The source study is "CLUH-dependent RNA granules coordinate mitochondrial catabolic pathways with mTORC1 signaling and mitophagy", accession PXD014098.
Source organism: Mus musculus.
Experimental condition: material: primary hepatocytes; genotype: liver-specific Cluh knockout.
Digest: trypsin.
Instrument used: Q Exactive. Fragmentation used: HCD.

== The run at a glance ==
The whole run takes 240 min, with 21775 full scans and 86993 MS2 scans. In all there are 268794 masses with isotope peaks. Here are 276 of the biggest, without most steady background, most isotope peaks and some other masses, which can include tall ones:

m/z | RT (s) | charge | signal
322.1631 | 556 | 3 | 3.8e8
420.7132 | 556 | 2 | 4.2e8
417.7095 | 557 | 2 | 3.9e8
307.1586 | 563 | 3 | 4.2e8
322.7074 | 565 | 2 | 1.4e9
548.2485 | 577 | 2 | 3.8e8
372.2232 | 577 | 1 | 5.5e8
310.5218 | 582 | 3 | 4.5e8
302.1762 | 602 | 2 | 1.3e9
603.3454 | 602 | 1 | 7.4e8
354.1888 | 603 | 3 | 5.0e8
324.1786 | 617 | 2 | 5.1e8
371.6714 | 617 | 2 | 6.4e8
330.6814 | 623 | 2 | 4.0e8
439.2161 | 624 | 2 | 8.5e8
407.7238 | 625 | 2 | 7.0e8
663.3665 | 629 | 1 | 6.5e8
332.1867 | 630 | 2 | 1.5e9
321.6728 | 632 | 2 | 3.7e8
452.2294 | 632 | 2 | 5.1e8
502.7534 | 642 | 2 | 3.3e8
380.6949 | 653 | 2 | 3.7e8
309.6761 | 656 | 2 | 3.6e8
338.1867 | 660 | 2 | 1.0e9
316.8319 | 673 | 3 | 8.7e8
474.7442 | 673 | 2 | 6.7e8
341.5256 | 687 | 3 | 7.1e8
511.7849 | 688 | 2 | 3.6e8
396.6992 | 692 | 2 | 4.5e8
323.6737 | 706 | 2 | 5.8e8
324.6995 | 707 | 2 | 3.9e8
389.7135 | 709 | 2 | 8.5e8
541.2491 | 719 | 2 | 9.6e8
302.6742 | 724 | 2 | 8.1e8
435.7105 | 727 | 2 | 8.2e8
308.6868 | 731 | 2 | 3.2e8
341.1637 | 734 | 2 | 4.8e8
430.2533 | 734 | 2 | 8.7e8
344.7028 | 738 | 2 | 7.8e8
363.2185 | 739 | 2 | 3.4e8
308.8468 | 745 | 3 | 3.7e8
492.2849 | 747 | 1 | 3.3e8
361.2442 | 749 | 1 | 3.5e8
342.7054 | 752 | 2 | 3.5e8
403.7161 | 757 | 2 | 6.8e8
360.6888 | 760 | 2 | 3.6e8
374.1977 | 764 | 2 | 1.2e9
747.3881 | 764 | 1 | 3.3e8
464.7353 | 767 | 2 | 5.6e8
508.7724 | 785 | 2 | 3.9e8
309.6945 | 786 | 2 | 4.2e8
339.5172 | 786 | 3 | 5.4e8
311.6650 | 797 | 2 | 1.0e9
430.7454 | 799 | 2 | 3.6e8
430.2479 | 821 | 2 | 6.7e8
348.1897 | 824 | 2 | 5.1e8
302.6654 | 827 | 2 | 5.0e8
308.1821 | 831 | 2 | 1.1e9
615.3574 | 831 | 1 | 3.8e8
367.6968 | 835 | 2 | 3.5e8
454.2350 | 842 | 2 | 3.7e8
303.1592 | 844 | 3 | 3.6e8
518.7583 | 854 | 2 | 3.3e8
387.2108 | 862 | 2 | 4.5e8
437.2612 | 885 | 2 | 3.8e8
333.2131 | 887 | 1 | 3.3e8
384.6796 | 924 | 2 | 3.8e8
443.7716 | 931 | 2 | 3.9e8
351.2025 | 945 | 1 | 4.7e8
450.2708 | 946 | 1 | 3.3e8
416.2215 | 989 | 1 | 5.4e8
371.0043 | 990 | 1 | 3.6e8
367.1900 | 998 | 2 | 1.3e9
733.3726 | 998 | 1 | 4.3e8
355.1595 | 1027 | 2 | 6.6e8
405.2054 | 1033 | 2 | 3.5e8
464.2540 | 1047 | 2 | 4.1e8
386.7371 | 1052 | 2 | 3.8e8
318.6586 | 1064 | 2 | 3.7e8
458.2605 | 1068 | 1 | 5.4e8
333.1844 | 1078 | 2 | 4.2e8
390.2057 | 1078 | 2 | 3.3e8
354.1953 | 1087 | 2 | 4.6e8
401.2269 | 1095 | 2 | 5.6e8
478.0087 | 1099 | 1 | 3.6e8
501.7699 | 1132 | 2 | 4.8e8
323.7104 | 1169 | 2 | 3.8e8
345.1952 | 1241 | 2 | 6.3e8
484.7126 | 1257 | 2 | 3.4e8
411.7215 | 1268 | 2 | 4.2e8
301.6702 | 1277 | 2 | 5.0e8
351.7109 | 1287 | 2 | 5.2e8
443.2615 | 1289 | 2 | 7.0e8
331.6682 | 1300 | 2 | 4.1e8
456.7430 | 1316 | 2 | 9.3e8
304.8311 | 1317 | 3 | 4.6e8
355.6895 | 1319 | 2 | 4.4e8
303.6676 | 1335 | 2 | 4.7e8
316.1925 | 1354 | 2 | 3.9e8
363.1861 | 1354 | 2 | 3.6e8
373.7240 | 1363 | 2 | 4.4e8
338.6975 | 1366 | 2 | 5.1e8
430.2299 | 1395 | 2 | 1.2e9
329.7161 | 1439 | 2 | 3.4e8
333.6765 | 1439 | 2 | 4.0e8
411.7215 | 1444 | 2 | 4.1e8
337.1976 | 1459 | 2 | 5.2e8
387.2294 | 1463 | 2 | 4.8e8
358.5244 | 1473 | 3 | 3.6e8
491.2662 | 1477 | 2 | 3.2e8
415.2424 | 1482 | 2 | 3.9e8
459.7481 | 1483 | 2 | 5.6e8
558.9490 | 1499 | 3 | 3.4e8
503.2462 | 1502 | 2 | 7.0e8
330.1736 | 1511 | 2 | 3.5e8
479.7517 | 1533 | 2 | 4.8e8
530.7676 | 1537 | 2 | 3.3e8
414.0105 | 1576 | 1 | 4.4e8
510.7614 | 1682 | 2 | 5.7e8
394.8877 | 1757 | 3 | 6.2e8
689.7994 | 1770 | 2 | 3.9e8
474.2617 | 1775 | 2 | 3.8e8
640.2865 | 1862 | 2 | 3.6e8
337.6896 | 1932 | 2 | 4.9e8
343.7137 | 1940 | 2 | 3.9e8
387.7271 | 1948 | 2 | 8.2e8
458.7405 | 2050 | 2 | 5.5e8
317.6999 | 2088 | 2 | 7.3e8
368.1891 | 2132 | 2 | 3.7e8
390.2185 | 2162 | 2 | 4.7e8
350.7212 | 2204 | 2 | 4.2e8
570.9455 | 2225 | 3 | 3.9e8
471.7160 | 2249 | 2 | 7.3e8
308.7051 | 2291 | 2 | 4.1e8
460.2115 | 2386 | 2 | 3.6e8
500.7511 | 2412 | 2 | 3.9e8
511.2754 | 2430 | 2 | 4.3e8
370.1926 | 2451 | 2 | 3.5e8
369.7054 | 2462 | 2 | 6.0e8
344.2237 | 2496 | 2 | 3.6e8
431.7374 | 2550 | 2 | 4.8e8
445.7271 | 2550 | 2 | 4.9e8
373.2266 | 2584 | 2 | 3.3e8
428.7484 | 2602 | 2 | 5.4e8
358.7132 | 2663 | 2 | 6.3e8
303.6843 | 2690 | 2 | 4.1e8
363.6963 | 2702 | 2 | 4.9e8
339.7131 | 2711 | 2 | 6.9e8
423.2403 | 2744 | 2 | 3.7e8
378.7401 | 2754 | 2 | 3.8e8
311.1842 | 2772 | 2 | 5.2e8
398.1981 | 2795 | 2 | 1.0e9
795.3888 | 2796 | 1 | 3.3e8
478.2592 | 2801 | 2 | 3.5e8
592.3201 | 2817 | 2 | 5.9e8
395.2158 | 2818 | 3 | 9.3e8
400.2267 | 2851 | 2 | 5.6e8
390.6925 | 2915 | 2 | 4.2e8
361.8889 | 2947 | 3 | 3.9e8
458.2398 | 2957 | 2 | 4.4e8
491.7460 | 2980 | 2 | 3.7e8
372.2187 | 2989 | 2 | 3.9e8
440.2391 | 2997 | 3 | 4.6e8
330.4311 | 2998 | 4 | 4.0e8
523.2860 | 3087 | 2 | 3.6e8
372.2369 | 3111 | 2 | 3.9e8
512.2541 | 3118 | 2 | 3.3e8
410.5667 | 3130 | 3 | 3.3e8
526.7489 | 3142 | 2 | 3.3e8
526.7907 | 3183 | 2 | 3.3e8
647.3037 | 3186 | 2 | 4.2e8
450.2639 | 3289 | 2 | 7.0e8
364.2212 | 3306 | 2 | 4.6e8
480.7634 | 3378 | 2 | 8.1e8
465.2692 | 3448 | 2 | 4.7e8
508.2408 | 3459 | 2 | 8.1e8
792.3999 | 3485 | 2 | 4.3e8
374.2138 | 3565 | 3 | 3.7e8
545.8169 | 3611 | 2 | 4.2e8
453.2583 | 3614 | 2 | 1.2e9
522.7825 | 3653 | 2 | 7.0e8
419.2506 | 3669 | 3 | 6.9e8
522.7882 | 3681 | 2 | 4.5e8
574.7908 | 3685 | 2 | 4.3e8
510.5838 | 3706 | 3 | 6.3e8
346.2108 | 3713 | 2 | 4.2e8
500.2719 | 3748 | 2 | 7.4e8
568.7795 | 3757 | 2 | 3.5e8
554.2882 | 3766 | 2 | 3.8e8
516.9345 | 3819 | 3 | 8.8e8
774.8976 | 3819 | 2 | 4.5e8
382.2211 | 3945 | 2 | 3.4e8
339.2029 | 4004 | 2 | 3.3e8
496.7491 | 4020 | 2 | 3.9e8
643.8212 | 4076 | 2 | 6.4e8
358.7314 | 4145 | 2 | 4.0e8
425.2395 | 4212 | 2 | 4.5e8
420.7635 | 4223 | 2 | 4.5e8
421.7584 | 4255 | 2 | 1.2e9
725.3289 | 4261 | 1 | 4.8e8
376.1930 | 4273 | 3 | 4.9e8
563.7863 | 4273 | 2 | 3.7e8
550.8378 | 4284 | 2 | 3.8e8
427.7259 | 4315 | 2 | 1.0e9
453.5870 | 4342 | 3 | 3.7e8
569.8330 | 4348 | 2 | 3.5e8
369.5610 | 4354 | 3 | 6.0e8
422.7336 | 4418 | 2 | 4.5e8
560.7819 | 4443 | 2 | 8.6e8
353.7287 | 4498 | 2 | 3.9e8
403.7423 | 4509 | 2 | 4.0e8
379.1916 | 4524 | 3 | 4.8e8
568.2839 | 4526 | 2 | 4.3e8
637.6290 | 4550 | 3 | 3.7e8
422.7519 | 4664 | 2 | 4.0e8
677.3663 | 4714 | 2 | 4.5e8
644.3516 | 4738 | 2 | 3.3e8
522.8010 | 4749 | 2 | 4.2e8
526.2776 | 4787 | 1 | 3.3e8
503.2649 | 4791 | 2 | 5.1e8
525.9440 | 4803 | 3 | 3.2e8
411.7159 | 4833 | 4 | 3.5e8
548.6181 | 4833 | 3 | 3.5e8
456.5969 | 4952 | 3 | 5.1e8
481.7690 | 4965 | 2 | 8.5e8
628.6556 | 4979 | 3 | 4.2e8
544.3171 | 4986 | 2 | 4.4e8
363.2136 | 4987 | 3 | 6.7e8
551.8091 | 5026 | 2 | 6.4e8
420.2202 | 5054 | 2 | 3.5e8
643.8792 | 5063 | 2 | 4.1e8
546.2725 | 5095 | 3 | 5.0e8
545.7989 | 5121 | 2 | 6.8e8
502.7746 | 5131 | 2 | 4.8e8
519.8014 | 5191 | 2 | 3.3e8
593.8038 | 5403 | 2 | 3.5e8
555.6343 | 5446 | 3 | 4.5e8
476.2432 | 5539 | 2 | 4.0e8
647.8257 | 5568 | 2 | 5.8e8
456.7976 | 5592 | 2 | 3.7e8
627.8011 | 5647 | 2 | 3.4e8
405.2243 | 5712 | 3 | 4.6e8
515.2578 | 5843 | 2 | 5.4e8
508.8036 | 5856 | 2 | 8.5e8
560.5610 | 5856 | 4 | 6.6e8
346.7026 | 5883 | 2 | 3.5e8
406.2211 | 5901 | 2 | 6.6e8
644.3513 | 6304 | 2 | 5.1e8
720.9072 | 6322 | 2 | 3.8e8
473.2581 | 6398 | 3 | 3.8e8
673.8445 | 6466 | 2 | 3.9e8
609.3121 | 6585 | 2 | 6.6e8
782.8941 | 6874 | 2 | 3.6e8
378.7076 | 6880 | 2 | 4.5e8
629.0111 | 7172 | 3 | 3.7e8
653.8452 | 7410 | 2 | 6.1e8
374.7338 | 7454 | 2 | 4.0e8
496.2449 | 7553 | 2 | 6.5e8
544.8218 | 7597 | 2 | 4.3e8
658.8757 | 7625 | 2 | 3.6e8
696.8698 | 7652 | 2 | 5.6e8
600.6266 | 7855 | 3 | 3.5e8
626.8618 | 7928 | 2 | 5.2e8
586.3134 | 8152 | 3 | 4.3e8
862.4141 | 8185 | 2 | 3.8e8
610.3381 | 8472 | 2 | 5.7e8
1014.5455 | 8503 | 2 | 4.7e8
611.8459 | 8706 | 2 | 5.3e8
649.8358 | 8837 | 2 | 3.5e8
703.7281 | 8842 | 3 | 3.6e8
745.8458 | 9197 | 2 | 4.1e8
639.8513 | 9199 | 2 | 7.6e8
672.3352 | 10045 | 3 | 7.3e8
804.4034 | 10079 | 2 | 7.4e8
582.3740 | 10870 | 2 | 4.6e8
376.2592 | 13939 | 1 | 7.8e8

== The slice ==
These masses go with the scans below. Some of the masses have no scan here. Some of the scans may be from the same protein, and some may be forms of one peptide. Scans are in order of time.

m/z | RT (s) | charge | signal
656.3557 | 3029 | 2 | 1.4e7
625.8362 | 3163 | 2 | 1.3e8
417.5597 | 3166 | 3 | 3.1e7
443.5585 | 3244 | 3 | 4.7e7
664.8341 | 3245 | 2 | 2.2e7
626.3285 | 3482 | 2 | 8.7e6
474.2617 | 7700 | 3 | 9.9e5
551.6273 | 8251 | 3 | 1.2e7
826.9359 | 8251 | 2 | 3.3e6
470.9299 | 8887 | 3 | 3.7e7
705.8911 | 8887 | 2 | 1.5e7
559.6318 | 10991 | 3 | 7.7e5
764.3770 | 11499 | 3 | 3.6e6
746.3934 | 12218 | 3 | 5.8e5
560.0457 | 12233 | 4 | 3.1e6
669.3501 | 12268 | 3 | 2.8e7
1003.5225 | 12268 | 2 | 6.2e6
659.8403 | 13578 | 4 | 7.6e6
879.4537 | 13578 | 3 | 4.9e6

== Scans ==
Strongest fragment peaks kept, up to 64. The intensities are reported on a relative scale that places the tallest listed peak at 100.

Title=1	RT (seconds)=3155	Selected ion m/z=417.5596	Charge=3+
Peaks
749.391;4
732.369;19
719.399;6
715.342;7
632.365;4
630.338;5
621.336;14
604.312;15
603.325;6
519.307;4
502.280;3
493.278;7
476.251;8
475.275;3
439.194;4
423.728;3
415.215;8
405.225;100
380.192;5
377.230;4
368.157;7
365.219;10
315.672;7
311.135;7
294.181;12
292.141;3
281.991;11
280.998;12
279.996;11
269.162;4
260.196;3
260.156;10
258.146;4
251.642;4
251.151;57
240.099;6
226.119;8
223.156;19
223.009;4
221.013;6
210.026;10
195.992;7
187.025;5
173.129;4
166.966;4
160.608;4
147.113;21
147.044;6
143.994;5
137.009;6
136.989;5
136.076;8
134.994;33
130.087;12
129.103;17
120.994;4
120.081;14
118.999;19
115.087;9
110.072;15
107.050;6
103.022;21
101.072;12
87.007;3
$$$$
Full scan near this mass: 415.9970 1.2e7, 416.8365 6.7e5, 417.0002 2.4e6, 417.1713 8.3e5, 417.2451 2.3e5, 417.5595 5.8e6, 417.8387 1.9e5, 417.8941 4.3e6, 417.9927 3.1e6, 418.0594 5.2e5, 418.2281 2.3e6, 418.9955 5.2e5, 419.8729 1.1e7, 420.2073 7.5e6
Assigned peaks:
mz,ion
147.11,y(1) +K
294.18,y(2) +F
365.22,y(3) +A
493.28,y(4) +Q
621.34,y(5) +Q
749.39,y(6) +Q
423.73,y(7)^2 +P
251.15,b(2) +HL
405.23,b(4) +PG
502.28,b(5) +P
251.64,b(5)^2
630.34,b(6) +Q
315.67,b(6)^2
129.10,y(1)-H2O
130.09,y(1)-NH3
476.25,y(4)-NH3
604.31,y(5)-NH3
732.37,y(6)-NH3
415.22,y(7)-NH3^2
223.16,a(2)
377.23,a(4)
226.12,internal PQ
380.19,internal PGPQ
101.07,Q immonium
110.07,H immonium
120.08,F immonium
Putative IDs:
1. HLPGPQQQAFK (confidence 99%)

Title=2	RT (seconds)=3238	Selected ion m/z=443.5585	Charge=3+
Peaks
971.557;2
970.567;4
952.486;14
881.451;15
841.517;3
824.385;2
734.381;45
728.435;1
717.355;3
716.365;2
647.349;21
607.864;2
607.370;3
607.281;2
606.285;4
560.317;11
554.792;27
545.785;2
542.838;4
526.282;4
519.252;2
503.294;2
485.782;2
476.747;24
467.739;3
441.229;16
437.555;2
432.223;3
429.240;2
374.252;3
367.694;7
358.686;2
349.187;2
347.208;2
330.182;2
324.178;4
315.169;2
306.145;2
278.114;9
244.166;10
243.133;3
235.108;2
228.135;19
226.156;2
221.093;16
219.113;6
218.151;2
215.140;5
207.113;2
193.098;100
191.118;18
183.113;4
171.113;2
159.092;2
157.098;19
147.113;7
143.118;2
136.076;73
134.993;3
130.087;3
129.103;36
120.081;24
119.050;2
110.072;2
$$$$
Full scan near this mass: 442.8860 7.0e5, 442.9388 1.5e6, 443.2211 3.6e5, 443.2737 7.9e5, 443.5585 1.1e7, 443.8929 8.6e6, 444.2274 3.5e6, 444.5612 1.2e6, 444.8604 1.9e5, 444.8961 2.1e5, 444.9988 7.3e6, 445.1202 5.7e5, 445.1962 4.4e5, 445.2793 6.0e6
Assigned peaks:
mz,ion
147.11,y(1) +K
218.15,y(2) +A
374.25,y(3) +R
503.29,y(4) +E
560.32,y(5) +G
647.35,y(6) +S
324.18,y(6)^2
734.38,y(7) +S
367.69,y(7)^2
881.45,y(8) +F
441.23,y(8)^2
952.49,y(9) +A
476.75,y(9)^2
526.28,y(10)^2 +V
554.79,y(11)^2 +G
221.09,b(2) +GY
278.11,b(3) +G
129.10,y(1)-H2O
130.09,y(1)-NH3
716.37,y(7)-H2O
717.36,y(7)-NH3
358.69,y(7)-H2O^2
432.22,y(8)-H2O^2
467.74,y(9)-H2O^2
545.79,y(11)-H2O^2
193.10,a(2)
437.56,prec-H2O^3
143.12,internal VA-CO
157.10,internal GV
171.11,internal VA
191.12,internal AF-CO
207.11,internal FS-CO
219.11,internal AF
228.14,internal GVA
235.11,internal FS
306.15,internal AFS
120.08,F immonium
136.08,Y immonium
Putative IDs:
1. GYGVAFSSGERAK (confidence 99%)

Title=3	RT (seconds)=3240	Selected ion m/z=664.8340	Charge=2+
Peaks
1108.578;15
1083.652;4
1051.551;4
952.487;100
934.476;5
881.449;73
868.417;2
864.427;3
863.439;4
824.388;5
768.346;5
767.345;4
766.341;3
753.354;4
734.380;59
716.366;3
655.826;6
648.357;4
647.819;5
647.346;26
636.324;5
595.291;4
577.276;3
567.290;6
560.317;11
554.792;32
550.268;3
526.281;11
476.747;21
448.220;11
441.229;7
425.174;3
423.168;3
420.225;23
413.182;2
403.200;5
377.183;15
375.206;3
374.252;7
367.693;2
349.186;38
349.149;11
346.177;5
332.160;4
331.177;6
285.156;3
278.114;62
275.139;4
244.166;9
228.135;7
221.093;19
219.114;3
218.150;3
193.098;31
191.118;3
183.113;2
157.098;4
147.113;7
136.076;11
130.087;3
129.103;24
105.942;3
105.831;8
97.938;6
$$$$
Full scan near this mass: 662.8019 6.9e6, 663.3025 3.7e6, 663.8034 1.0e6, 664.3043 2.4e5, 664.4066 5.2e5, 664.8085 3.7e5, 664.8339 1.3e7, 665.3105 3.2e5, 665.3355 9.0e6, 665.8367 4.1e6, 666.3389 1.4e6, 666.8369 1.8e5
Same neutral mass as scan 2, at another charge and at about the same time. Shared peaks include scan 2's y(7), y(7)^2, y(8), y(8)^2, y(9), y(9)^2, y(10)^2 and y(11)^2.
Assigned peaks:
mz,ion
147.11,y(1) +K
218.15,y(2) +A
374.25,y(3) +R
560.32,y(5) +GE
647.35,y(6) +S
734.38,y(7) +S
367.69,y(7)^2
881.45,y(8) +F
441.23,y(8)^2
952.49,y(9) +A
476.75,y(9)^2
1051.55,y(10) +V
526.28,y(10)^2
1108.58,y(11) +G
554.79,y(11)^2
636.32,y(12)^2 +Y
221.09,b(2) +GY
278.11,b(3) +G
377.18,b(4) +V
448.22,b(5) +A
595.29,b(6) +F
129.10,y(1)-H2O
130.09,y(1)-NH3
716.37,y(7)-H2O
863.44,y(8)-H2O
864.43,y(8)-NH3
934.48,y(9)-H2O
577.28,b(6)-H2O
193.10,a(2)
349.19,a(4)
420.23,a(5)
567.29,a(6)
655.83,prec-H2O^2
157.10,internal GV
191.12,internal AF-CO
219.11,internal AF
228.14,internal GVA
375.21,internal GVAF
136.08,Y immonium
Putative IDs:
1. GYGVAFSSGERAK (confidence 99%)

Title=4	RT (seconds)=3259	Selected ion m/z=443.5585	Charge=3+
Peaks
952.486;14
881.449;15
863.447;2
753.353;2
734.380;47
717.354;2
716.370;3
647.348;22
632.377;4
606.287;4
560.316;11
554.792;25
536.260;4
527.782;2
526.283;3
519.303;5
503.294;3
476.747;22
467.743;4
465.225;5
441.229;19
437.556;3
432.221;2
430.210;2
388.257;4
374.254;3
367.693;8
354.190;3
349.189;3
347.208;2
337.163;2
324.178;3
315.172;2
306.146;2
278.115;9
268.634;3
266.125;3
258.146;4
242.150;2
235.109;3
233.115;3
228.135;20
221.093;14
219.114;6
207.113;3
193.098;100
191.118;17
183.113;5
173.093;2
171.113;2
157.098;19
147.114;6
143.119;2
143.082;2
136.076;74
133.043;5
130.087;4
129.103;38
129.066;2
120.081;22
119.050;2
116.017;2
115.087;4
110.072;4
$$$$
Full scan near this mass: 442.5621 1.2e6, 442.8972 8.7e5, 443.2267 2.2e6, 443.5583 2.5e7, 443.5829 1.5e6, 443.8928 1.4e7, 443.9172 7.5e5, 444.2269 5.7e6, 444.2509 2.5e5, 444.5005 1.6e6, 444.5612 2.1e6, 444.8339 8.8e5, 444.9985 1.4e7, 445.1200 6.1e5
Same precursor as scan 2 and at about the same time. Shared peaks include scan 2's y(7), y(7)^2, y(8), y(8)^2, y(9), y(9)^2, y(10)^2 and y(11)^2.
Assigned peaks:
mz,ion
147.11,y(1) +K
374.25,y(3) +RA
503.29,y(4) +E
560.32,y(5) +G
647.35,y(6) +S
324.18,y(6)^2
734.38,y(7) +S
367.69,y(7)^2
881.45,y(8) +F
441.23,y(8)^2
952.49,y(9) +A
476.75,y(9)^2
526.28,y(10)^2 +V
554.79,y(11)^2 +G
221.09,b(2) +GY
278.12,b(3) +G
129.10,y(1)-H2O
130.09,y(1)-NH3
315.17,y(6)-H2O^2
716.37,y(7)-H2O
717.35,y(7)-NH3
863.45,y(8)-H2O
432.22,y(8)-H2O^2
467.74,y(9)-H2O^2
430.21,b(5)-H2O
193.10,a(2)
437.56,prec-H2O^3
143.12,internal VA-CO
157.10,internal GV
171.11,internal VA
191.12,internal AF-CO
207.11,internal FS-CO
219.11,internal AF
228.14,internal GVA
235.11,internal FS
306.15,internal AFS
120.08,F immonium
136.08,Y immonium
Putative IDs:
1. GYGVAFSSGERAK (confidence 99%)

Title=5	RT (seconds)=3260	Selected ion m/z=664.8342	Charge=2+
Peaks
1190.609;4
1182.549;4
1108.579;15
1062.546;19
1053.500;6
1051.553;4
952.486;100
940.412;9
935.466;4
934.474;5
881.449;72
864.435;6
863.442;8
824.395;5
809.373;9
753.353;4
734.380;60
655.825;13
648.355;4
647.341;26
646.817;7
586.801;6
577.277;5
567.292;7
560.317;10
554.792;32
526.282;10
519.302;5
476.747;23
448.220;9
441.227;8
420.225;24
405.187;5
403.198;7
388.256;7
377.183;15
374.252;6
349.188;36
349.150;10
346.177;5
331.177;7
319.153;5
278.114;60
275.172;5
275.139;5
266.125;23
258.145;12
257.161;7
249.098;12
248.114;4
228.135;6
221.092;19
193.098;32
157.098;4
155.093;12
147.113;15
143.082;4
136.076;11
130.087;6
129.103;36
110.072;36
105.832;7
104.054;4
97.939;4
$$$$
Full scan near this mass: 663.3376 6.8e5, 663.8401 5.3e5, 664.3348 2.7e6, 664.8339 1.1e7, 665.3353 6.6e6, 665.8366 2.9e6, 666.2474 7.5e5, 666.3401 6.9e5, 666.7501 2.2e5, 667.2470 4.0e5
Same neutral mass as scan 2, in a different charge state and at about the same time. Shared peaks include that scan's y(5), y(7), y(8), y(8)^2, y(9), y(9)^2, y(10)^2 and y(11)^2.
Assigned peaks:
mz,ion
147.11,y(1) +K
374.25,y(3) +RA
560.32,y(5) +GE
734.38,y(7) +SS
881.45,y(8) +F
441.23,y(8)^2
952.49,y(9) +A
476.75,y(9)^2
1051.55,y(10) +V
526.28,y(10)^2
1108.58,y(11) +G
554.79,y(11)^2
221.09,b(2) +GY
278.11,b(3) +G
377.18,b(4) +V
448.22,b(5) +A
1182.55,b(12)
129.10,y(1)-H2O
130.09,y(1)-NH3
863.44,y(8)-H2O
934.47,y(9)-H2O
935.47,y(9)-NH3
577.28,b(6)-H2O
193.10,a(2)
349.19,a(4)
420.23,a(5)
655.83,prec-H2O^2
157.10,internal GV
228.14,internal GVA
136.08,Y immonium
Putative IDs:
1. GYGVAFSSGERAK (confidence 99%)

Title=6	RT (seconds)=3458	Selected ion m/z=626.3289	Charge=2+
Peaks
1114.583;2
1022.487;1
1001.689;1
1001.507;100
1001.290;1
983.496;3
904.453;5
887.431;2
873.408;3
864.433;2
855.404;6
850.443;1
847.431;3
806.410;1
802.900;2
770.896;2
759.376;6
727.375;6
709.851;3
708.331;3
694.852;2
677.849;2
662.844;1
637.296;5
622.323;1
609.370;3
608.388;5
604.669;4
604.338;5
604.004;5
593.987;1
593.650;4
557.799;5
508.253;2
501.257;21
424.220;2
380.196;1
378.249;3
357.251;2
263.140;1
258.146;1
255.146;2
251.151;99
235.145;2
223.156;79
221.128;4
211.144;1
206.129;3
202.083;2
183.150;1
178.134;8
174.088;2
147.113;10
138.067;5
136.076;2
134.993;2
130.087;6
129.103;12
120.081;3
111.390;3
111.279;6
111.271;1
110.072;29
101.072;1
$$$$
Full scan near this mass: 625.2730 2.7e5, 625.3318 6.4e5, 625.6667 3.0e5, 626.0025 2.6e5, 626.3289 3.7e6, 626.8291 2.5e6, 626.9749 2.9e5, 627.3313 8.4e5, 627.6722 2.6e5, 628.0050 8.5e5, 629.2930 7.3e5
Against scan 1, this peptide measures about 0.99 Da heavier. Shared peaks include that scan's b(2) and y(1). Shifted by that mass, divided by the ion's charge: scan 1's y(5) to 622.32, y(7)^2 to 424.22.
Assigned peaks:
mz,ion
147.11,y(1) +K
622.32,y(5)
847.43,y(7) +PQ
424.22,y(7)^2
904.45,y(8) +G
1001.51,y(9) +P
501.26,y(9)^2
1114.58,y(10) +L
557.80,y(10)^2
251.15,b(2) +HL
759.38,b(7)
380.20,b(7)^2
887.43,b(8) +Q
129.10,y(1)-H2O
130.09,y(1)-NH3
223.16,a(2)
183.15,internal LP-CO
211.14,internal LP
637.30,internal PGPQQ[Deamidated]Q
101.07,Q immonium
110.07,H immonium
120.08,F immonium
Putative IDs:
1. HLPGPQQ[Deamidated]QAFK (confidence 90%)
2. HLPGPQ[Deamidated]QQAFK (confidence 5%)
Too few site-determining ions to place the modification firmly.

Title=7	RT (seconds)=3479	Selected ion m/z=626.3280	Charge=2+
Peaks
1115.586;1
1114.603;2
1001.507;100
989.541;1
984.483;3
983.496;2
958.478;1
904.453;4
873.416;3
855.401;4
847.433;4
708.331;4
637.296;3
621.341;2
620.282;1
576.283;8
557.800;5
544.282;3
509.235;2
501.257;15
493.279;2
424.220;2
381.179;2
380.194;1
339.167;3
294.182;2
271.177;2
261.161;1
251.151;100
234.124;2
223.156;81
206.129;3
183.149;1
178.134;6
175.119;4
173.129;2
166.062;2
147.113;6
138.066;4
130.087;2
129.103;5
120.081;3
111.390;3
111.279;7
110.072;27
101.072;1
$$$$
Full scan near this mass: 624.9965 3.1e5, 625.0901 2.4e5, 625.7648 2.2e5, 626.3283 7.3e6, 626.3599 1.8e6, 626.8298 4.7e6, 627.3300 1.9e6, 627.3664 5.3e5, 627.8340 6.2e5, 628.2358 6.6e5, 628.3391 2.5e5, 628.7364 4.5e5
The same precursor as scan 6 and at about the same time. A modification may sit on another residue here, which would move the fragments between the two sites. The peaks in common include that scan's b(7)^2, y(1), y(7), y(7)^2, y(8), y(9), y(9)^2 and y(10)^2.
Assigned peaks:
mz,ion
147.11,y(1) +K
294.18,y(2) +F
493.28,y(4) +QA
621.34,y(5) +Q
847.43,y(7) +PQ[Deamidated]
424.22,y(7)^2
904.45,y(8) +G
1001.51,y(9) +P
501.26,y(9)^2
557.80,y(10)^2 +L
251.15,b(2) +HL
380.19,b(7)^2
958.48,b(9) +QA
129.10,y(1)-H2O
130.09,y(1)-NH3
984.48,y(9)-NH3
223.16,a(2)
381.18,internal PGPQ[Deamidated]
509.24,internal PGPQ[Deamidated]Q
637.30,internal PGPQ[Deamidated]QQ
101.07,Q immonium
110.07,H immonium
120.08,F immonium
Putative IDs:
1. HLPGPQ[Deamidated]QQAFK (confidence 85%)
2. HLPGPQQ[Deamidated]QAFK (confidence 10%)
Too few site-determining ions to place the modification firmly.

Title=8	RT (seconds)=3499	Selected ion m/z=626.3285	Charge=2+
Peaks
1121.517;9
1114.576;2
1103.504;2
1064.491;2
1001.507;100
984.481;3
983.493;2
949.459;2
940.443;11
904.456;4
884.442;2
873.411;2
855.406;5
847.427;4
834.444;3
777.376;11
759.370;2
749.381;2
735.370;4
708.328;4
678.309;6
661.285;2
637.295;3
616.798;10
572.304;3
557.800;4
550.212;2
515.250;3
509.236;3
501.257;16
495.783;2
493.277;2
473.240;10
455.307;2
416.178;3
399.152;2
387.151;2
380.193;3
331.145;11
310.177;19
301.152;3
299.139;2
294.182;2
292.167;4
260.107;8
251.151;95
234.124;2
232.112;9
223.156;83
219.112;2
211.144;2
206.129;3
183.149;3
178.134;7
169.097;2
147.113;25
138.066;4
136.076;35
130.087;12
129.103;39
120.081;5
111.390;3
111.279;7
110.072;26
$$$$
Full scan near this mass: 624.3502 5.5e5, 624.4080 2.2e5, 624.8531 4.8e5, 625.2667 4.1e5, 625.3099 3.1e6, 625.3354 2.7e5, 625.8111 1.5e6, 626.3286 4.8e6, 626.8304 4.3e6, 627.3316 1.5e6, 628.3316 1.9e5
The same precursor as scan 6. Recurring here: that scan's b(2), b(7)^2, y(1), y(7), y(8), y(9), y(9)^2 and y(10)^2.
Assigned peaks:
mz,ion
147.11,y(1) +K
294.18,y(2) +F
493.28,y(4) +QA
847.43,y(7) +PQQ[Deamidated]
904.46,y(8) +G
1001.51,y(9) +P
501.26,y(9)^2
557.80,y(10)^2 +L
251.15,b(2) +HL
380.19,b(7)^2
129.10,y(1)-H2O
130.09,y(1)-NH3
984.48,y(9)-NH3
223.16,a(2)
183.15,internal LP-CO
211.14,internal LP
219.11,internal AF
509.24,internal PGPQQ[Deamidated]
637.30,internal PGPQQ[Deamidated]Q
110.07,H immonium
120.08,F immonium
Putative IDs:
1. HLPGPQQ[Deamidated]QAFK (confidence 60%)
2. HLPGPQ[Deamidated]QQAFK (confidence 35%)
Too few site-determining ions to place the modification firmly.

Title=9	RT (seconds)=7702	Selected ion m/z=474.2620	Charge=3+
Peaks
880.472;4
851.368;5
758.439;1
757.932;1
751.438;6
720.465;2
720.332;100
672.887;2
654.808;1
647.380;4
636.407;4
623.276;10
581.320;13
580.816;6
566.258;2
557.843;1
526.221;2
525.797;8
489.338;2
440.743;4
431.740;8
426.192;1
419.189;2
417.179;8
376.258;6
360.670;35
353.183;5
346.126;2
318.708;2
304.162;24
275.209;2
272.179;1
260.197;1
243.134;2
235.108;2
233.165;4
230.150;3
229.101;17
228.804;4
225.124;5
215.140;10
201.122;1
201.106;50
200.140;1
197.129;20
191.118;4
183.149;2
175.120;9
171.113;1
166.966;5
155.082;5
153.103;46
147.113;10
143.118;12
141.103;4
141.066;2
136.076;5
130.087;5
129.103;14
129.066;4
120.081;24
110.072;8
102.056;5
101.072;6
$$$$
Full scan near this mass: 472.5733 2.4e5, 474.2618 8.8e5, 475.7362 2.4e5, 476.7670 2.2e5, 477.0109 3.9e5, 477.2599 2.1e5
Assigned peaks:
mz,ion
147.11,y(1) +K
275.21,y(2) +K
376.26,y(3) +T
489.34,y(4) +I
636.41,y(5) +F
318.71,y(5)^2
751.44,y(6) +D
880.47,y(7) +E
440.74,y(7)^2
525.80,y(9)^2 +GL
243.13,b(2) +EL
129.10,y(1)-H2O
130.09,y(1)-NH3
431.74,y(7)-H2O^2
580.82,y(10)-H2O^2
581.32,y(10)-NH3^2
225.12,b(2)-H2O
353.18,b(3)-H2O
102.06,a(1)
215.14,a(2)
101.07,Q immonium
120.08,F immonium
Putative IDs:
1. ELQGLEDFITKK (confidence 99%)

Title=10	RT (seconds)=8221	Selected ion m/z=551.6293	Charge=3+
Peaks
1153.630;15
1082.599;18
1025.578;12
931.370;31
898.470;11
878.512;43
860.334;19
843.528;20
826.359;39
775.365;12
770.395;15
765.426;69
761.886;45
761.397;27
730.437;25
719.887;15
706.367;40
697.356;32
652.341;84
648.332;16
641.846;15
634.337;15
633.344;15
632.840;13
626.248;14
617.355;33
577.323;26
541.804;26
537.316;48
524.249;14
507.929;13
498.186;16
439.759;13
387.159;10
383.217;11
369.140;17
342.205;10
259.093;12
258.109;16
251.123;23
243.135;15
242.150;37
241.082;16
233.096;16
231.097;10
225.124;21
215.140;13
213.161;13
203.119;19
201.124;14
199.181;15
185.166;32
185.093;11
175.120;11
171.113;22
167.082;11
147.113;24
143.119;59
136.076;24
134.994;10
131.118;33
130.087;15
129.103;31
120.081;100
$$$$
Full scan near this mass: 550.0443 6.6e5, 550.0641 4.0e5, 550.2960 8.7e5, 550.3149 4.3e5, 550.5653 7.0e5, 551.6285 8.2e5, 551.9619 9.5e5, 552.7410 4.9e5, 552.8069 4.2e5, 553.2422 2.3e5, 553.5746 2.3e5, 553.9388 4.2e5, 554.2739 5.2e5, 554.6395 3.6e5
Assigned peaks:
mz,ion
147.11,y(1) +K
537.32,y(4) +SFR
652.34,y(5) +D
765.43,y(6) +I
383.22,y(6)^2
878.51,y(7) +L
439.76,y(7)^2
1025.58,y(8) +F
1082.60,y(9) +G
541.80,y(9)^2
1153.63,y(10) +A
577.32,y(10)^2
641.85,y(11)^2 +E
706.37,y(12)^2 +E
770.40,y(13)^2 +Q
242.15,b(2) +IQ
775.37,b(7)
129.10,y(1)-H2O
130.09,y(1)-NH3
634.34,y(5)-H2O
632.84,y(11)-H2O^2
697.36,y(12)-H2O^2
761.40,y(13)-H2O^2
761.89,y(13)-NH3^2
225.12,b(2)-NH3
231.10,internal EE-CO
241.08,internal EE-H2O
258.11,internal QE
259.09,internal EE
342.21,internal LID
120.08,F immonium
633.34,y(11)-H2O^2 isotope
Putative IDs:
1. IQEEAGFLIDSFRK (confidence 99%)

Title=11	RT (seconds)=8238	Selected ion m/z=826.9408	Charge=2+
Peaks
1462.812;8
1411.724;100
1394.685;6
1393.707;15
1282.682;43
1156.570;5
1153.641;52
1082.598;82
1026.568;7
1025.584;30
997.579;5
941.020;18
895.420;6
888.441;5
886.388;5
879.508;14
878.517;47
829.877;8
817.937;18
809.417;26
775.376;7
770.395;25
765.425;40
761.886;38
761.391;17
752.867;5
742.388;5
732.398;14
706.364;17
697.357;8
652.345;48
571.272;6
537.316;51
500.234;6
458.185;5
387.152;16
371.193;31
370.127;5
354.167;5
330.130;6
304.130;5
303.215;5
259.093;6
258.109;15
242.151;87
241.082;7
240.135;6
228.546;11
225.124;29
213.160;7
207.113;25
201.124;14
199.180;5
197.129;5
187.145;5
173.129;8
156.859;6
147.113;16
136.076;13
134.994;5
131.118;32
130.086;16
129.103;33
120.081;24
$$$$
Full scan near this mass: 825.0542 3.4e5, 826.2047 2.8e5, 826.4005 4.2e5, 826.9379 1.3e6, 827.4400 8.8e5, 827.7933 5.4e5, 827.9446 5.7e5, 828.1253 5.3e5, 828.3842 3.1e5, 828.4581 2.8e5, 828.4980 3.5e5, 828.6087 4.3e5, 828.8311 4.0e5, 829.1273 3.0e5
Same neutral mass as scan 10, at another charge and at about the same time. The peaks in common include scan 10's y(5), y(6), y(7), y(8), y(9), y(10), y(12)^2 and y(13)^2.
Assigned peaks:
mz,ion
147.11,y(1) +K
303.22,y(2) +R
537.32,y(4) +SF
652.35,y(5) +D
765.43,y(6) +I
878.52,y(7) +L
1025.58,y(8) +F
1082.60,y(9) +G
1153.64,y(10) +A
1282.68,y(11) +E
1411.72,y(12) +E
706.36,y(12)^2
770.40,y(13)^2 +Q
242.15,b(2) +IQ
371.19,b(3) +E
500.23,b(4) +E
571.27,b(5) +A
888.44,b(8) +GFL
129.10,y(1)-H2O
130.09,y(1)-NH3
1393.71,y(12)-H2O
1394.69,y(12)-NH3
697.36,y(12)-H2O^2
761.39,y(13)-H2O^2
761.89,y(13)-NH3^2
225.12,b(2)-NH3
354.17,b(3)-NH3
817.94,prec-H2O^2
241.08,internal EE-H2O
258.11,internal QE
259.09,internal EE
330.13,internal EEA
387.15,internal QEE
120.08,F immonium
Putative IDs:
1. IQEEAGFLIDSFRK (confidence 99%)

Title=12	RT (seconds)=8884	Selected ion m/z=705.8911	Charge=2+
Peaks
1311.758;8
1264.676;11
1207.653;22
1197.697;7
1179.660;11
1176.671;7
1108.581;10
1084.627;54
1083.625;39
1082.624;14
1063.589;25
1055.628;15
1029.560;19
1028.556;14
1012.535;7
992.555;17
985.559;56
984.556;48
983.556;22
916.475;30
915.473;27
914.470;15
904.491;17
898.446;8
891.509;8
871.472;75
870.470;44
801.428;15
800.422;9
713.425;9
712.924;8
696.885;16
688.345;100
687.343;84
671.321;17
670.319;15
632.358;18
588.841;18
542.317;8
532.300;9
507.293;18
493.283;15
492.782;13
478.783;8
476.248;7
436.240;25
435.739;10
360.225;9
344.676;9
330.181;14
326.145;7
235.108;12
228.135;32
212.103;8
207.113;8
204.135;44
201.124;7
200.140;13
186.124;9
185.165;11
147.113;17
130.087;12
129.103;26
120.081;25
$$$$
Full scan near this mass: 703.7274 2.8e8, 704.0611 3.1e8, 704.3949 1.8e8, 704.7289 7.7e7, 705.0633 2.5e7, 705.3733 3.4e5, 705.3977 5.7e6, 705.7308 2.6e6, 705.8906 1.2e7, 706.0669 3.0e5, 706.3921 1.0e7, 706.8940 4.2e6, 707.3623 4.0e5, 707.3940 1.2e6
Assigned peaks:
mz,ion
147.11,y(1) +K
204.14,y(2) +G
360.23,y(4) +GV
507.29,y(5) +F
891.51,y(8) +LRD
992.56,y(9) +T
1063.59,y(10) +A
532.30,y(10)^2
1176.67,y(11) +I
588.84,y(11)^2
632.36,y(12)^2 +S
235.11,b(2) +FS
904.49,b(8)
1108.58,b(10) +FG
1207.65,b(11) +V
1264.68,b(12) +G
129.10,y(1)-H2O
130.09,y(1)-NH3
186.12,y(2)-H2O
330.18,b(3)-H2O
207.11,a(2)
1179.66,a(11)
696.89,prec-H2O^2
120.08,F immonium
Putative IDs:
1. FSIATLRDFGVGK (confidence 99%)

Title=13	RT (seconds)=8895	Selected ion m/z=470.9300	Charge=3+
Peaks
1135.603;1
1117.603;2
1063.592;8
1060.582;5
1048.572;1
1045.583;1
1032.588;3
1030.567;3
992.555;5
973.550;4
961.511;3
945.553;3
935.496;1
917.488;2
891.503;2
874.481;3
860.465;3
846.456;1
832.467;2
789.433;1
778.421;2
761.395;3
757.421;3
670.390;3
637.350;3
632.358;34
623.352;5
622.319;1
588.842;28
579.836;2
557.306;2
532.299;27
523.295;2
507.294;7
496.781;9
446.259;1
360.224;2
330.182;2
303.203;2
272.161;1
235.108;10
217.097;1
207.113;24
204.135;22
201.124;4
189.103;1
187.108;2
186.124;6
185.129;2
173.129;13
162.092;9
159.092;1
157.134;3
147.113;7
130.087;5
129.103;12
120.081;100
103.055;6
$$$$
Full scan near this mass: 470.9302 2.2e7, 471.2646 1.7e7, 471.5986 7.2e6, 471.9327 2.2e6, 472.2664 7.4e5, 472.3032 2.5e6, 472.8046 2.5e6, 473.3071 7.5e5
Same neutral mass as scan 12, in a different charge state and at about the same time. Shared peaks include that scan's y(4), y(5), y(8), y(9), y(10), y(10)^2, y(11)^2 and y(12)^2.
Assigned peaks:
mz,ion
147.11,y(1) +K
204.14,y(2) +G
303.20,y(3) +V
360.22,y(4) +G
507.29,y(5) +F
622.32,y(6) +D
778.42,y(7) +R
891.50,y(8) +L
446.26,y(8)^2
992.56,y(9) +T
496.78,y(9)^2
1063.59,y(10) +A
532.30,y(10)^2
588.84,y(11)^2 +I
632.36,y(12)^2 +S
235.11,b(2) +FS
129.10,y(1)-H2O
130.09,y(1)-NH3
186.12,y(2)-H2O
187.11,y(2)-NH3
761.40,y(7)-NH3
874.48,y(8)-NH3
1045.58,y(10)-H2O
523.30,y(10)-H2O^2
579.84,y(11)-H2O^2
623.35,y(12)-H2O^2
217.10,b(2)-H2O
330.18,b(3)-H2O
207.11,a(2)
157.13,internal IA-CO
173.13,internal SI-CO
185.13,internal IA
201.12,internal SI
272.16,internal SIA
120.08,F immonium
Putative IDs:
1. FSIATLRDFGVGK (confidence 99%)

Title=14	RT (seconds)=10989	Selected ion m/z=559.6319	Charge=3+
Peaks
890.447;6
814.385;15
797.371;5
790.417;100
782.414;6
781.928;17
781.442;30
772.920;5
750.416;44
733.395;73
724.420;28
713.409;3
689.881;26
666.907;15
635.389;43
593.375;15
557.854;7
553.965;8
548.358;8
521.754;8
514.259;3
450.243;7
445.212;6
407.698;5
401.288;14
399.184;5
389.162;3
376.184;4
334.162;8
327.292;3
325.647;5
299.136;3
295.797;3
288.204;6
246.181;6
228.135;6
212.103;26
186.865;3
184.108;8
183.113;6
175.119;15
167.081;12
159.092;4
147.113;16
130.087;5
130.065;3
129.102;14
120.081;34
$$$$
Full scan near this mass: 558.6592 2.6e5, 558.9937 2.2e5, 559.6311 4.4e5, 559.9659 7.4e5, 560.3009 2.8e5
Assigned peaks:
mz,ion
175.12,y(1) +R
288.20,y(2) +I
401.29,y(3) +L
548.36,y(4) +F
635.39,y(5) +S
750.42,y(6) +D
689.88,y(11)^2
733.40,y(12)^2 +S
790.42,y(13)^2 +N
212.10,b(2) +PN
299.14,b(3) +S
334.16,b(6)^2 +PRD
814.39,b(7) +F
407.70,b(7)^2
521.75,b(9)^2 +ID
325.65,b(6)-NH3^2
399.18,b(7)-NH3^2
184.11,a(2)
120.08,F immonium
Putative IDs:
1. PNSPRDFIDSFLIR (confidence 99%)

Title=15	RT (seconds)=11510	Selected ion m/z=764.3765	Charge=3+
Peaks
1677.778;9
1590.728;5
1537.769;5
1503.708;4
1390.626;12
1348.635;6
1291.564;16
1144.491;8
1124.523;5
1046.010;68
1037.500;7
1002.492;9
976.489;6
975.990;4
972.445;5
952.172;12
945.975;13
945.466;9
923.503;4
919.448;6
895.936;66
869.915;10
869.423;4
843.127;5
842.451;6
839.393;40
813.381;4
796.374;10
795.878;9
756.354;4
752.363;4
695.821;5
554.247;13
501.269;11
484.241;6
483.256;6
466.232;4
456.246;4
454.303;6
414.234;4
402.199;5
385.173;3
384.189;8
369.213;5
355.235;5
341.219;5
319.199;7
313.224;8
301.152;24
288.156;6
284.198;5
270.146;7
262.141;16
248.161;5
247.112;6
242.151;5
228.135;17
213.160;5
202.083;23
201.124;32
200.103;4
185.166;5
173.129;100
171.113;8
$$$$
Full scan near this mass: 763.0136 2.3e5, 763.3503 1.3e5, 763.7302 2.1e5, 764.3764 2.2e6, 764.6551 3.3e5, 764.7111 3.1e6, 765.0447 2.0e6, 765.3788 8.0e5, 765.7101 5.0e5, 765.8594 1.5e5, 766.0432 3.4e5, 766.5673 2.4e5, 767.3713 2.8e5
Assigned peaks:
mz,ion
262.14,y(2) +DK
554.25,y(4) +YE
972.45,y(7) +RFD
1144.49,y(9) +GD
1291.56,y(10) +F
1390.63,y(11) +V
695.82,y(11)^2
1503.71,y(12) +I
752.36,y(12)^2
795.88,y(13)^2 +S
1677.78,y(14) +S
839.39,y(14)^2
895.94,y(15)^2 +I
945.47,y(16)^2 +V
1002.49,y(17)^2 +N
1046.01,y(18)^2 +S
201.12,b(2) +TV
288.16,b(3) +S
402.20,b(4) +N
501.27,b(5) +V
1037.50,y(18)-NH3^2
270.15,b(3)-H2O
384.19,b(4)-H2O
385.17,b(4)-NH3
483.26,b(5)-H2O
484.24,b(5)-NH3
173.13,a(2)
185.17,internal VI-CO
202.08,internal SN
213.16,internal VI
301.15,internal VSN
414.23,internal SNVI
796.37,y(13)^2 isotope
945.98,y(16)^2 isotope
Putative IDs:
1. TVSNVISSIVFGDRFDYEDK (confidence 99%)
Probable co-eluting peptide: VAGLLVLNYSNDYNHWLATK (3+, m/z 764.40): b(2) 171.11, b(3) 228.14, y(2) 248.16, y(3) 319.20, b(4) 341.22, b(5) 454.30, y(11) 1348.64

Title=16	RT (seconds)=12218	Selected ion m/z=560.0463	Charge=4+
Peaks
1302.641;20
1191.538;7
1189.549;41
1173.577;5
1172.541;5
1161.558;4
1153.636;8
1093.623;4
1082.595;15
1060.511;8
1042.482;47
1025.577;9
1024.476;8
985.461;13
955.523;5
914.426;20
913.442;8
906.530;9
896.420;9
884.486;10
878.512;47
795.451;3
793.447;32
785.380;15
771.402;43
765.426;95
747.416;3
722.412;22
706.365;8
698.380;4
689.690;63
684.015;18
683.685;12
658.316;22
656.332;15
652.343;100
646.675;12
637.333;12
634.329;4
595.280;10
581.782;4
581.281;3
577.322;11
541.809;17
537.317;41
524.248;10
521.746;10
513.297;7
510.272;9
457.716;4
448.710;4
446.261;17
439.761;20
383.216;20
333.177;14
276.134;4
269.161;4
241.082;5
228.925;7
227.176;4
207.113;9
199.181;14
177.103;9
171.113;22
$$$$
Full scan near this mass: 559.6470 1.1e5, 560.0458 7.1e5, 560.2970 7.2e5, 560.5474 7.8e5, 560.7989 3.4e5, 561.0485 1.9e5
Relative to scan 11, the neutral mass is about 584.29 Da heavier. The peaks in common include that scan's y(4), y(5), y(6), y(7), y(8), y(9), y(10) and y(12)^2.
Assigned peaks:
mz,ion
537.32,y(4)
269.16,y(4)^2
652.34,y(5) +D
765.43,y(6) +I
383.22,y(6)^2
878.51,y(7) +L
439.76,y(7)^2
1025.58,y(8) +F
513.30,y(8)^2
1082.60,y(9) +G
541.81,y(9)^2
1153.64,y(10) +A
577.32,y(10)^2
706.37,y(12)^2 +EE
646.68,y(16)^3
689.69,y(17)^3 +E
171.11,b(2) +GI
698.38,b(6)
634.33,y(5)-H2O
747.42,y(6)-H2O
199.18,internal LI-CO
227.18,internal LI
276.13,internal AGF
Putative IDs:
1. GIEERIQEEAGFLIDSFRK (confidence 99%)

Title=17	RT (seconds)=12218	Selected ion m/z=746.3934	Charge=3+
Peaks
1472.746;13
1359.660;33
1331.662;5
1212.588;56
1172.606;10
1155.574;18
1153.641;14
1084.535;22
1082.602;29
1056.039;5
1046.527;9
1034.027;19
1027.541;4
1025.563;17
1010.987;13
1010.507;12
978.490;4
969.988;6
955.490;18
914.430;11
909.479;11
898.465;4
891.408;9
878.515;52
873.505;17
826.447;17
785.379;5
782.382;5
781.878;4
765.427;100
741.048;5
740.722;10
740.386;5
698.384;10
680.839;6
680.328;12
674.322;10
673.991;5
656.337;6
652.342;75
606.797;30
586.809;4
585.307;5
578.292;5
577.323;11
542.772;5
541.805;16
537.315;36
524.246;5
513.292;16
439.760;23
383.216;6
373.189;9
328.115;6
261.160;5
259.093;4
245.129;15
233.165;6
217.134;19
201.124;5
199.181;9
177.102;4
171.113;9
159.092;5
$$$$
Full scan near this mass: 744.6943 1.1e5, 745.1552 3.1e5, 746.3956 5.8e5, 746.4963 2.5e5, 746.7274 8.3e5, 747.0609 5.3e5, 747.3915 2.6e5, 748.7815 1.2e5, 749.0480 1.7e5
Same neutral mass as scan 16, in a different charge state and at about the same time. Recurring here: that scan's y(6)^2, y(7), y(7)^2, y(8)^2, y(9), y(9)^2, y(10) and y(10)^2.
Assigned peaks:
mz,ion
537.32,y(4)
652.34,y(5) +D
765.43,y(6) +I
383.22,y(6)^2
878.52,y(7) +L
439.76,y(7)^2
513.29,y(8)^2 +F
1082.60,y(9) +G
541.81,y(9)^2
1153.64,y(10) +A
577.32,y(10)^2
1034.03,y(17)^2
171.11,b(2) +GI
585.31,b(5) +EER
698.38,b(6) +I
826.45,b(7) +Q
955.49,b(8) +E
1084.54,b(9) +E
542.77,b(9)^2
1155.57,b(10) +A
578.29,b(10)^2
1212.59,b(11) +G
606.80,b(11)^2
1359.66,b(12) +F
680.33,b(12)^2
1472.75,b(13) +L
217.13,y(3)-NH3^2
1331.66,a(12)
740.39,prec-H2O^3
740.72,prec-NH3^3
233.17,internal FL-CO
259.09,internal EE
261.16,internal FL
Putative IDs:
1. GIEERIQEEAGFLIDSFRK (confidence 99%)

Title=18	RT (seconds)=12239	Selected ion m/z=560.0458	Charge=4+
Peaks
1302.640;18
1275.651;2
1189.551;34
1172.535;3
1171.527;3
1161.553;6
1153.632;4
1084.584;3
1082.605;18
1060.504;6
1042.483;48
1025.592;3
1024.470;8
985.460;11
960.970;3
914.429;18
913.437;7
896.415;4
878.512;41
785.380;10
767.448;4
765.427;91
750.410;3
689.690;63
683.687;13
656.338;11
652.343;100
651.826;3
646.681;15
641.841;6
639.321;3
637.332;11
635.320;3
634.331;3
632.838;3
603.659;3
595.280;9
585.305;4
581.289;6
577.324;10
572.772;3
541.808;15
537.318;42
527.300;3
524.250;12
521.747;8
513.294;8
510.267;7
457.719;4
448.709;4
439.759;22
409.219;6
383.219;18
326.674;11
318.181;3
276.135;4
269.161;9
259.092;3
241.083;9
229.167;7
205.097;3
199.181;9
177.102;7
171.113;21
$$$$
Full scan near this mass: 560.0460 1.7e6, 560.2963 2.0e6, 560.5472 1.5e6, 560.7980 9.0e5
Same precursor as scan 16 and at about the same time. Shared peaks include scan 16's y(8), y(8)^2, y(9), y(9)^2, y(10), y(10)^2, y(16)^3 and y(17)^3.
Assigned peaks:
mz,ion
537.32,y(4)
269.16,y(4)^2
652.34,y(5) +D
326.67,y(5)^2
765.43,y(6) +I
383.22,y(6)^2
878.51,y(7) +L
439.76,y(7)^2
1025.59,y(8) +F
513.29,y(8)^2
1082.61,y(9) +G
541.81,y(9)^2
1153.63,y(10) +A
577.32,y(10)^2
641.84,y(11)^2 +E
603.66,y(15)^3
646.68,y(16)^3 +E
689.69,y(17)^3 +E
171.11,b(2) +GI
585.31,b(5) +EER
634.33,y(5)-H2O
635.32,y(5)-NH3
632.84,y(11)-H2O^2
177.10,internal GF-CO
205.10,internal GF
241.08,internal EE-H2O
259.09,internal EE
276.14,internal AGF
318.18,internal GFL
Putative IDs:
1. GIEERIQEEAGFLIDSFRK (confidence 99%)

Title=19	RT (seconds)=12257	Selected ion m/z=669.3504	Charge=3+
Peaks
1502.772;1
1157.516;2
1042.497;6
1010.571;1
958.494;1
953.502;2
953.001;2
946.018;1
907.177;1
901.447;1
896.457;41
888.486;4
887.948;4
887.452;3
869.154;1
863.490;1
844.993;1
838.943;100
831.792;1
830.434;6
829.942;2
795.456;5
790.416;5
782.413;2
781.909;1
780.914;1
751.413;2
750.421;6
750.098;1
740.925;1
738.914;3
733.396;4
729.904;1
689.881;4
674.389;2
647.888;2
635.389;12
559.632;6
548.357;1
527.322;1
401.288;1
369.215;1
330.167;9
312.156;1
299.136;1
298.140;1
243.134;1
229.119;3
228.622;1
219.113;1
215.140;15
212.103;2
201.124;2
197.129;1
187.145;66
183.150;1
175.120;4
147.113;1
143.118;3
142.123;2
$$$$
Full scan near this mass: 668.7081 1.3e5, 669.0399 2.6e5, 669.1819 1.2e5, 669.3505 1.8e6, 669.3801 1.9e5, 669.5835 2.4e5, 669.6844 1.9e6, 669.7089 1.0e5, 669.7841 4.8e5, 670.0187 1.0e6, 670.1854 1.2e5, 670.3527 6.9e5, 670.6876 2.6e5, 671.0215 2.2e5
Relative to scan 14, the neutral mass is about 329.16 Da heavier. The peaks in common include scan 14's y(1), y(3), y(4), y(5), y(6), y(11)^2, y(12)^2 and y(13)^2.
Assigned peaks:
mz,ion
175.12,y(1) +R
401.29,y(3) +LI
548.36,y(4) +F
635.39,y(5) +S
750.42,y(6) +D
1010.57,y(8) +FI
689.88,y(11)^2 +PRD
733.40,y(12)^2 +S
790.42,y(13)^2 +N
838.94,y(14)^2 +P
559.63,y(14)^3
896.46,y(15)^2 +D
953.00,y(16)^2 +L
215.14,b(2) +TL
330.17,b(3) +D
781.91,y(13)-NH3^2
829.94,y(14)-H2O^2
830.43,y(14)-NH3^2
887.45,y(15)-H2O^2
887.95,y(15)-NH3^2
197.13,b(2)-H2O
312.16,b(3)-H2O
187.15,a(2)
201.12,internal LD-CO
212.10,internal PN
229.12,internal LD
299.14,internal PNS
782.41,y(13)-NH3^2 isotope
953.50,y(16)^2 isotope
Putative IDs:
1. TLDPNSPRDFIDSFLIR (confidence 99%)

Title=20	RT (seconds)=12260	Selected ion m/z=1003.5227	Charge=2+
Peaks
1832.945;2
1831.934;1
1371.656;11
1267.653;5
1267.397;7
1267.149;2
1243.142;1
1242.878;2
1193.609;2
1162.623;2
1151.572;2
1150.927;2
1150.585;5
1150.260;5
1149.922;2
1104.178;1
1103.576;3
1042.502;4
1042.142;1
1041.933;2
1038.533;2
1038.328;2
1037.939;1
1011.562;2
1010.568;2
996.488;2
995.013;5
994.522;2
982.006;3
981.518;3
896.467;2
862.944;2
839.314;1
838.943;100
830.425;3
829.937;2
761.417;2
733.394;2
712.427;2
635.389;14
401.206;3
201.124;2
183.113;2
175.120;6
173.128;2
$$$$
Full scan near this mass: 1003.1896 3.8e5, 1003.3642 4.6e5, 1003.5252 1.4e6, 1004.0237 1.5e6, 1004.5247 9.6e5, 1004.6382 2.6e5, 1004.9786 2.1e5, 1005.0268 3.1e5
The same neutral mass as scan 19, at another charge and at about the same time. Recurring here: that scan's y(1), y(5), y(8), y(12)^2, y(14)^2 and y(15)^2.
Assigned peaks:
mz,ion
175.12,y(1) +R
635.39,y(5)
1010.57,y(8) +FID
733.39,y(12)^2
838.94,y(14)^2 +PN
896.47,y(15)^2 +D
1371.66,b(12)
1831.93,b(16)
829.94,y(14)-H2O^2
830.43,y(14)-NH3^2
994.52,prec-H2O^2
995.01,prec-NH3^2
1832.95,b(16) isotope
Putative IDs:
1. TLDPNSPRDFIDSFLIR (confidence 90%)

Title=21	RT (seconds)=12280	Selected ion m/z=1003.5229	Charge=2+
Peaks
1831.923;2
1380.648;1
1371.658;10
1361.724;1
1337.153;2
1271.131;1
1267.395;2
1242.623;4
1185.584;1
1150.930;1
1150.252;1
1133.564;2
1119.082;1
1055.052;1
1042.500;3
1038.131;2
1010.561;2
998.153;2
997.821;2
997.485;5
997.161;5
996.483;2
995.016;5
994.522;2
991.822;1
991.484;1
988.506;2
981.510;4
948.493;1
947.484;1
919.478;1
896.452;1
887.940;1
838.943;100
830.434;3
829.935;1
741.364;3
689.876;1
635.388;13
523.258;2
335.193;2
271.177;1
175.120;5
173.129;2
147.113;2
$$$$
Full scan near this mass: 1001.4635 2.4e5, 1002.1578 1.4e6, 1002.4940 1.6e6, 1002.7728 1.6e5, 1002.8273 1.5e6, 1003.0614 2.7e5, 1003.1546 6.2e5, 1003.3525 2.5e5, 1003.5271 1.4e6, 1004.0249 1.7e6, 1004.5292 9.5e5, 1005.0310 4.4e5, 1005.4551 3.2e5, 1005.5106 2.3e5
The same precursor as scan 20 and at about the same time. The peaks in common include that scan's b(12), b(16), y(1), y(5), y(8), y(14)^2 and y(15)^2.
Assigned peaks:
mz,ion
175.12,y(1) +R
635.39,y(5)
1010.56,y(8) +FID
689.88,y(11)^2 +PRD
838.94,y(14)^2 +PNS
896.45,y(15)^2 +D
996.48,b(9)
1371.66,b(12) +FID
1831.92,b(16)
271.18,y(2)-NH3
1361.72,y(11)-NH3
829.94,y(14)-H2O^2
830.43,y(14)-NH3^2
887.94,y(15)-NH3^2
523.26,b(5)-H2O
994.52,prec-H2O^2
995.02,prec-NH3^2
Putative IDs:
1. TLDPNSPRDFIDSFLIR (confidence 90%)

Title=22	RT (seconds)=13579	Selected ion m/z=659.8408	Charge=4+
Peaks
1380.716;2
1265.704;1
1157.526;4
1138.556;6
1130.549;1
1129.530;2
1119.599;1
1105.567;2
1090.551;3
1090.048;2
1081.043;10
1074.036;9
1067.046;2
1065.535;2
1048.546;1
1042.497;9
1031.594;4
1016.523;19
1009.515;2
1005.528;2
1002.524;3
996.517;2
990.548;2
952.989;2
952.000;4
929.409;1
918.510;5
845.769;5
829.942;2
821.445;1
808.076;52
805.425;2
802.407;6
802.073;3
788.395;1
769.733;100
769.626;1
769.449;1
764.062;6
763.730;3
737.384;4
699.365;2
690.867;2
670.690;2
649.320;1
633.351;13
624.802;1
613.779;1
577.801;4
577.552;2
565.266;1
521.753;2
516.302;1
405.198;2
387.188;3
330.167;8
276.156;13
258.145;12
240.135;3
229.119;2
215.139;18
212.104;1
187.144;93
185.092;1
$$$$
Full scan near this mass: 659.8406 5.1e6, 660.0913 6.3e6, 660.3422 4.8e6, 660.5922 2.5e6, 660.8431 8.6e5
Compared with scan 20, the neutral mass is about 630.30 Da heavier. Moved by the same mass, divided by the ion's charge: that scan's y(1) to 805.43 (y(6) here), y(5) to 1265.70 (y(10) here), y(12)^2 to 1048.55 (y(17)^2 here).
Assigned peaks:
mz,ion
276.16,y(2) +EK
405.20,y(3) +E
649.32,y(5) +ML
805.43,y(6) +R
918.51,y(7) +I
1031.59,y(8) +L
516.30,y(8)^2
1265.70,y(10) +SF
633.35,y(10)^2
1380.72,y(11) +D
690.87,y(11)^2
1048.55,y(17)^2
699.37,y(17)^3
1105.57,y(18)^2 +N
737.38,y(18)^3
769.73,y(19)^3 +P
577.55,y(19)^4
808.08,y(20)^3 +D
845.77,y(21)^3 +L
215.14,b(2) +TL
330.17,b(3) +D
258.15,y(2)-H2O
387.19,y(3)-H2O
788.40,y(6)-NH3
996.52,y(16)-NH3^2
187.14,a(2)
185.09,internal SP
212.10,internal PN
229.12,internal LD
577.80,y(19)^4 isotope
Putative IDs:
1. TLDPNSPRDFIDSFLIRMLEEK (confidence 99%)

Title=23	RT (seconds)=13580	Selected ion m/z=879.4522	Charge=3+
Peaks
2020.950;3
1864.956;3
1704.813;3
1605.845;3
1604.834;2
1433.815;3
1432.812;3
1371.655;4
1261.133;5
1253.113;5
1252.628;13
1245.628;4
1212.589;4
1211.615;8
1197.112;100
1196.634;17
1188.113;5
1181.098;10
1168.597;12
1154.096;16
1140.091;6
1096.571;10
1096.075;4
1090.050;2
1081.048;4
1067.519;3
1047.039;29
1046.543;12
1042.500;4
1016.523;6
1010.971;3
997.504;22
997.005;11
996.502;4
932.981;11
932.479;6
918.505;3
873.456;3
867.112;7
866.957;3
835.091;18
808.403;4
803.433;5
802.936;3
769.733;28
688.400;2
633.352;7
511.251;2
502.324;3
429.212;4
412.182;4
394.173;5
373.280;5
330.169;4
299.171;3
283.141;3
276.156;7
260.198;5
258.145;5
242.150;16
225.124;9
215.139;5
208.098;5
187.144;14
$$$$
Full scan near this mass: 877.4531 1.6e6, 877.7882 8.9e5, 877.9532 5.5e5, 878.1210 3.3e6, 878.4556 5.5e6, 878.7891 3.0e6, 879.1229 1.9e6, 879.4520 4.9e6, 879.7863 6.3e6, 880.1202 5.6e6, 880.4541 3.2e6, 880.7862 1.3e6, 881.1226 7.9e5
Same neutral mass as scan 22, in a different charge state and at about the same time. Recurring here: that scan's b(2), b(3), y(2), y(7), y(10)^2 and y(19)^3.
Assigned peaks:
mz,ion
276.16,y(2) +EK
918.51,y(7)
633.35,y(10)^2 +SFL
1154.10,y(19)^2
769.73,y(19)^3
1211.62,y(20)^2 +D
215.14,b(2) +TL
330.17,b(3) +D
1371.66,b(12)
1181.10,b(20)^2
1245.63,b(21)^2 +E
258.15,y(2)-H2O
996.50,y(16)-NH3^2
1096.57,y(18)-H2O^2
187.14,a(2)
873.46,prec-H2O^3
Putative IDs:
1. TLDPNSPRDFIDSFLIRMLEEK (confidence 90%)

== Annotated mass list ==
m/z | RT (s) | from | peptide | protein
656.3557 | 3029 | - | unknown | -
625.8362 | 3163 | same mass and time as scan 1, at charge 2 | HLPGPQQQAFK | Cyp2a5 (or a close relative)
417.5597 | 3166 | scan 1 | HLPGPQQQAFK | Cyp2a5 (or a close relative)
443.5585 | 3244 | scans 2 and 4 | GYGVAFSSGERAK | a variant or close relative of Cyp2a5
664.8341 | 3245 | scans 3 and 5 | GYGVAFSSGERAK | a variant or close relative of Cyp2a5
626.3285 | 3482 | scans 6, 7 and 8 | HLPGPQQ[Deamidated]QAFK (site uncertain) | Cyp2a5 (or a close relative)
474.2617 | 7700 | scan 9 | ELQGLEDFITKK | Cyp2a5 (or a close relative)
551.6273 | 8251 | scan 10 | IQEEAGFLIDSFRK | Cyp2a5 (or a close relative)
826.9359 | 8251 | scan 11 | IQEEAGFLIDSFRK | Cyp2a5 (or a close relative)
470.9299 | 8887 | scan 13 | FSIATLRDFGVGK | Cyp2a5
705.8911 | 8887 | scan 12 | FSIATLRDFGVGK | Cyp2a5
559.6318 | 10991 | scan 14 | PNSPRDFIDSFLIR | Cyp2a5 (or a close relative)
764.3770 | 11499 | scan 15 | TVSNVISSIVFGDRFDYEDK | Cyp2a5 (or a close relative)
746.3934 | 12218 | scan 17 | GIEERIQEEAGFLIDSFRK | Cyp2a5 (or a close relative)
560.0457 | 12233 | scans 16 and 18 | GIEERIQEEAGFLIDSFRK | Cyp2a5 (or a close relative)
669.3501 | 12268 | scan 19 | TLDPNSPRDFIDSFLIR | Cyp2a5 (or a close relative)
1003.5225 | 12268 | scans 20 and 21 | TLDPNSPRDFIDSFLIR | Cyp2a5 (or a close relative)
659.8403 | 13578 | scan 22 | TLDPNSPRDFIDSFLIRMLEEK | Cyp2a5 (or a close relative)
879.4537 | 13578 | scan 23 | TLDPNSPRDFIDSFLIRMLEEK | Cyp2a5 (or a close relative)

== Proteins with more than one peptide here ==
- Scans 1, 2, 3, 4, 5, 6, 7, 8, 9, 10, 11, 12, 13, 14, 15, 16, 17, 18, 19, 20, 21, 22 and 23: 10 peptides of Cytochrome P450 2A5 (Cyp2a5, P20852) or of its close relatives.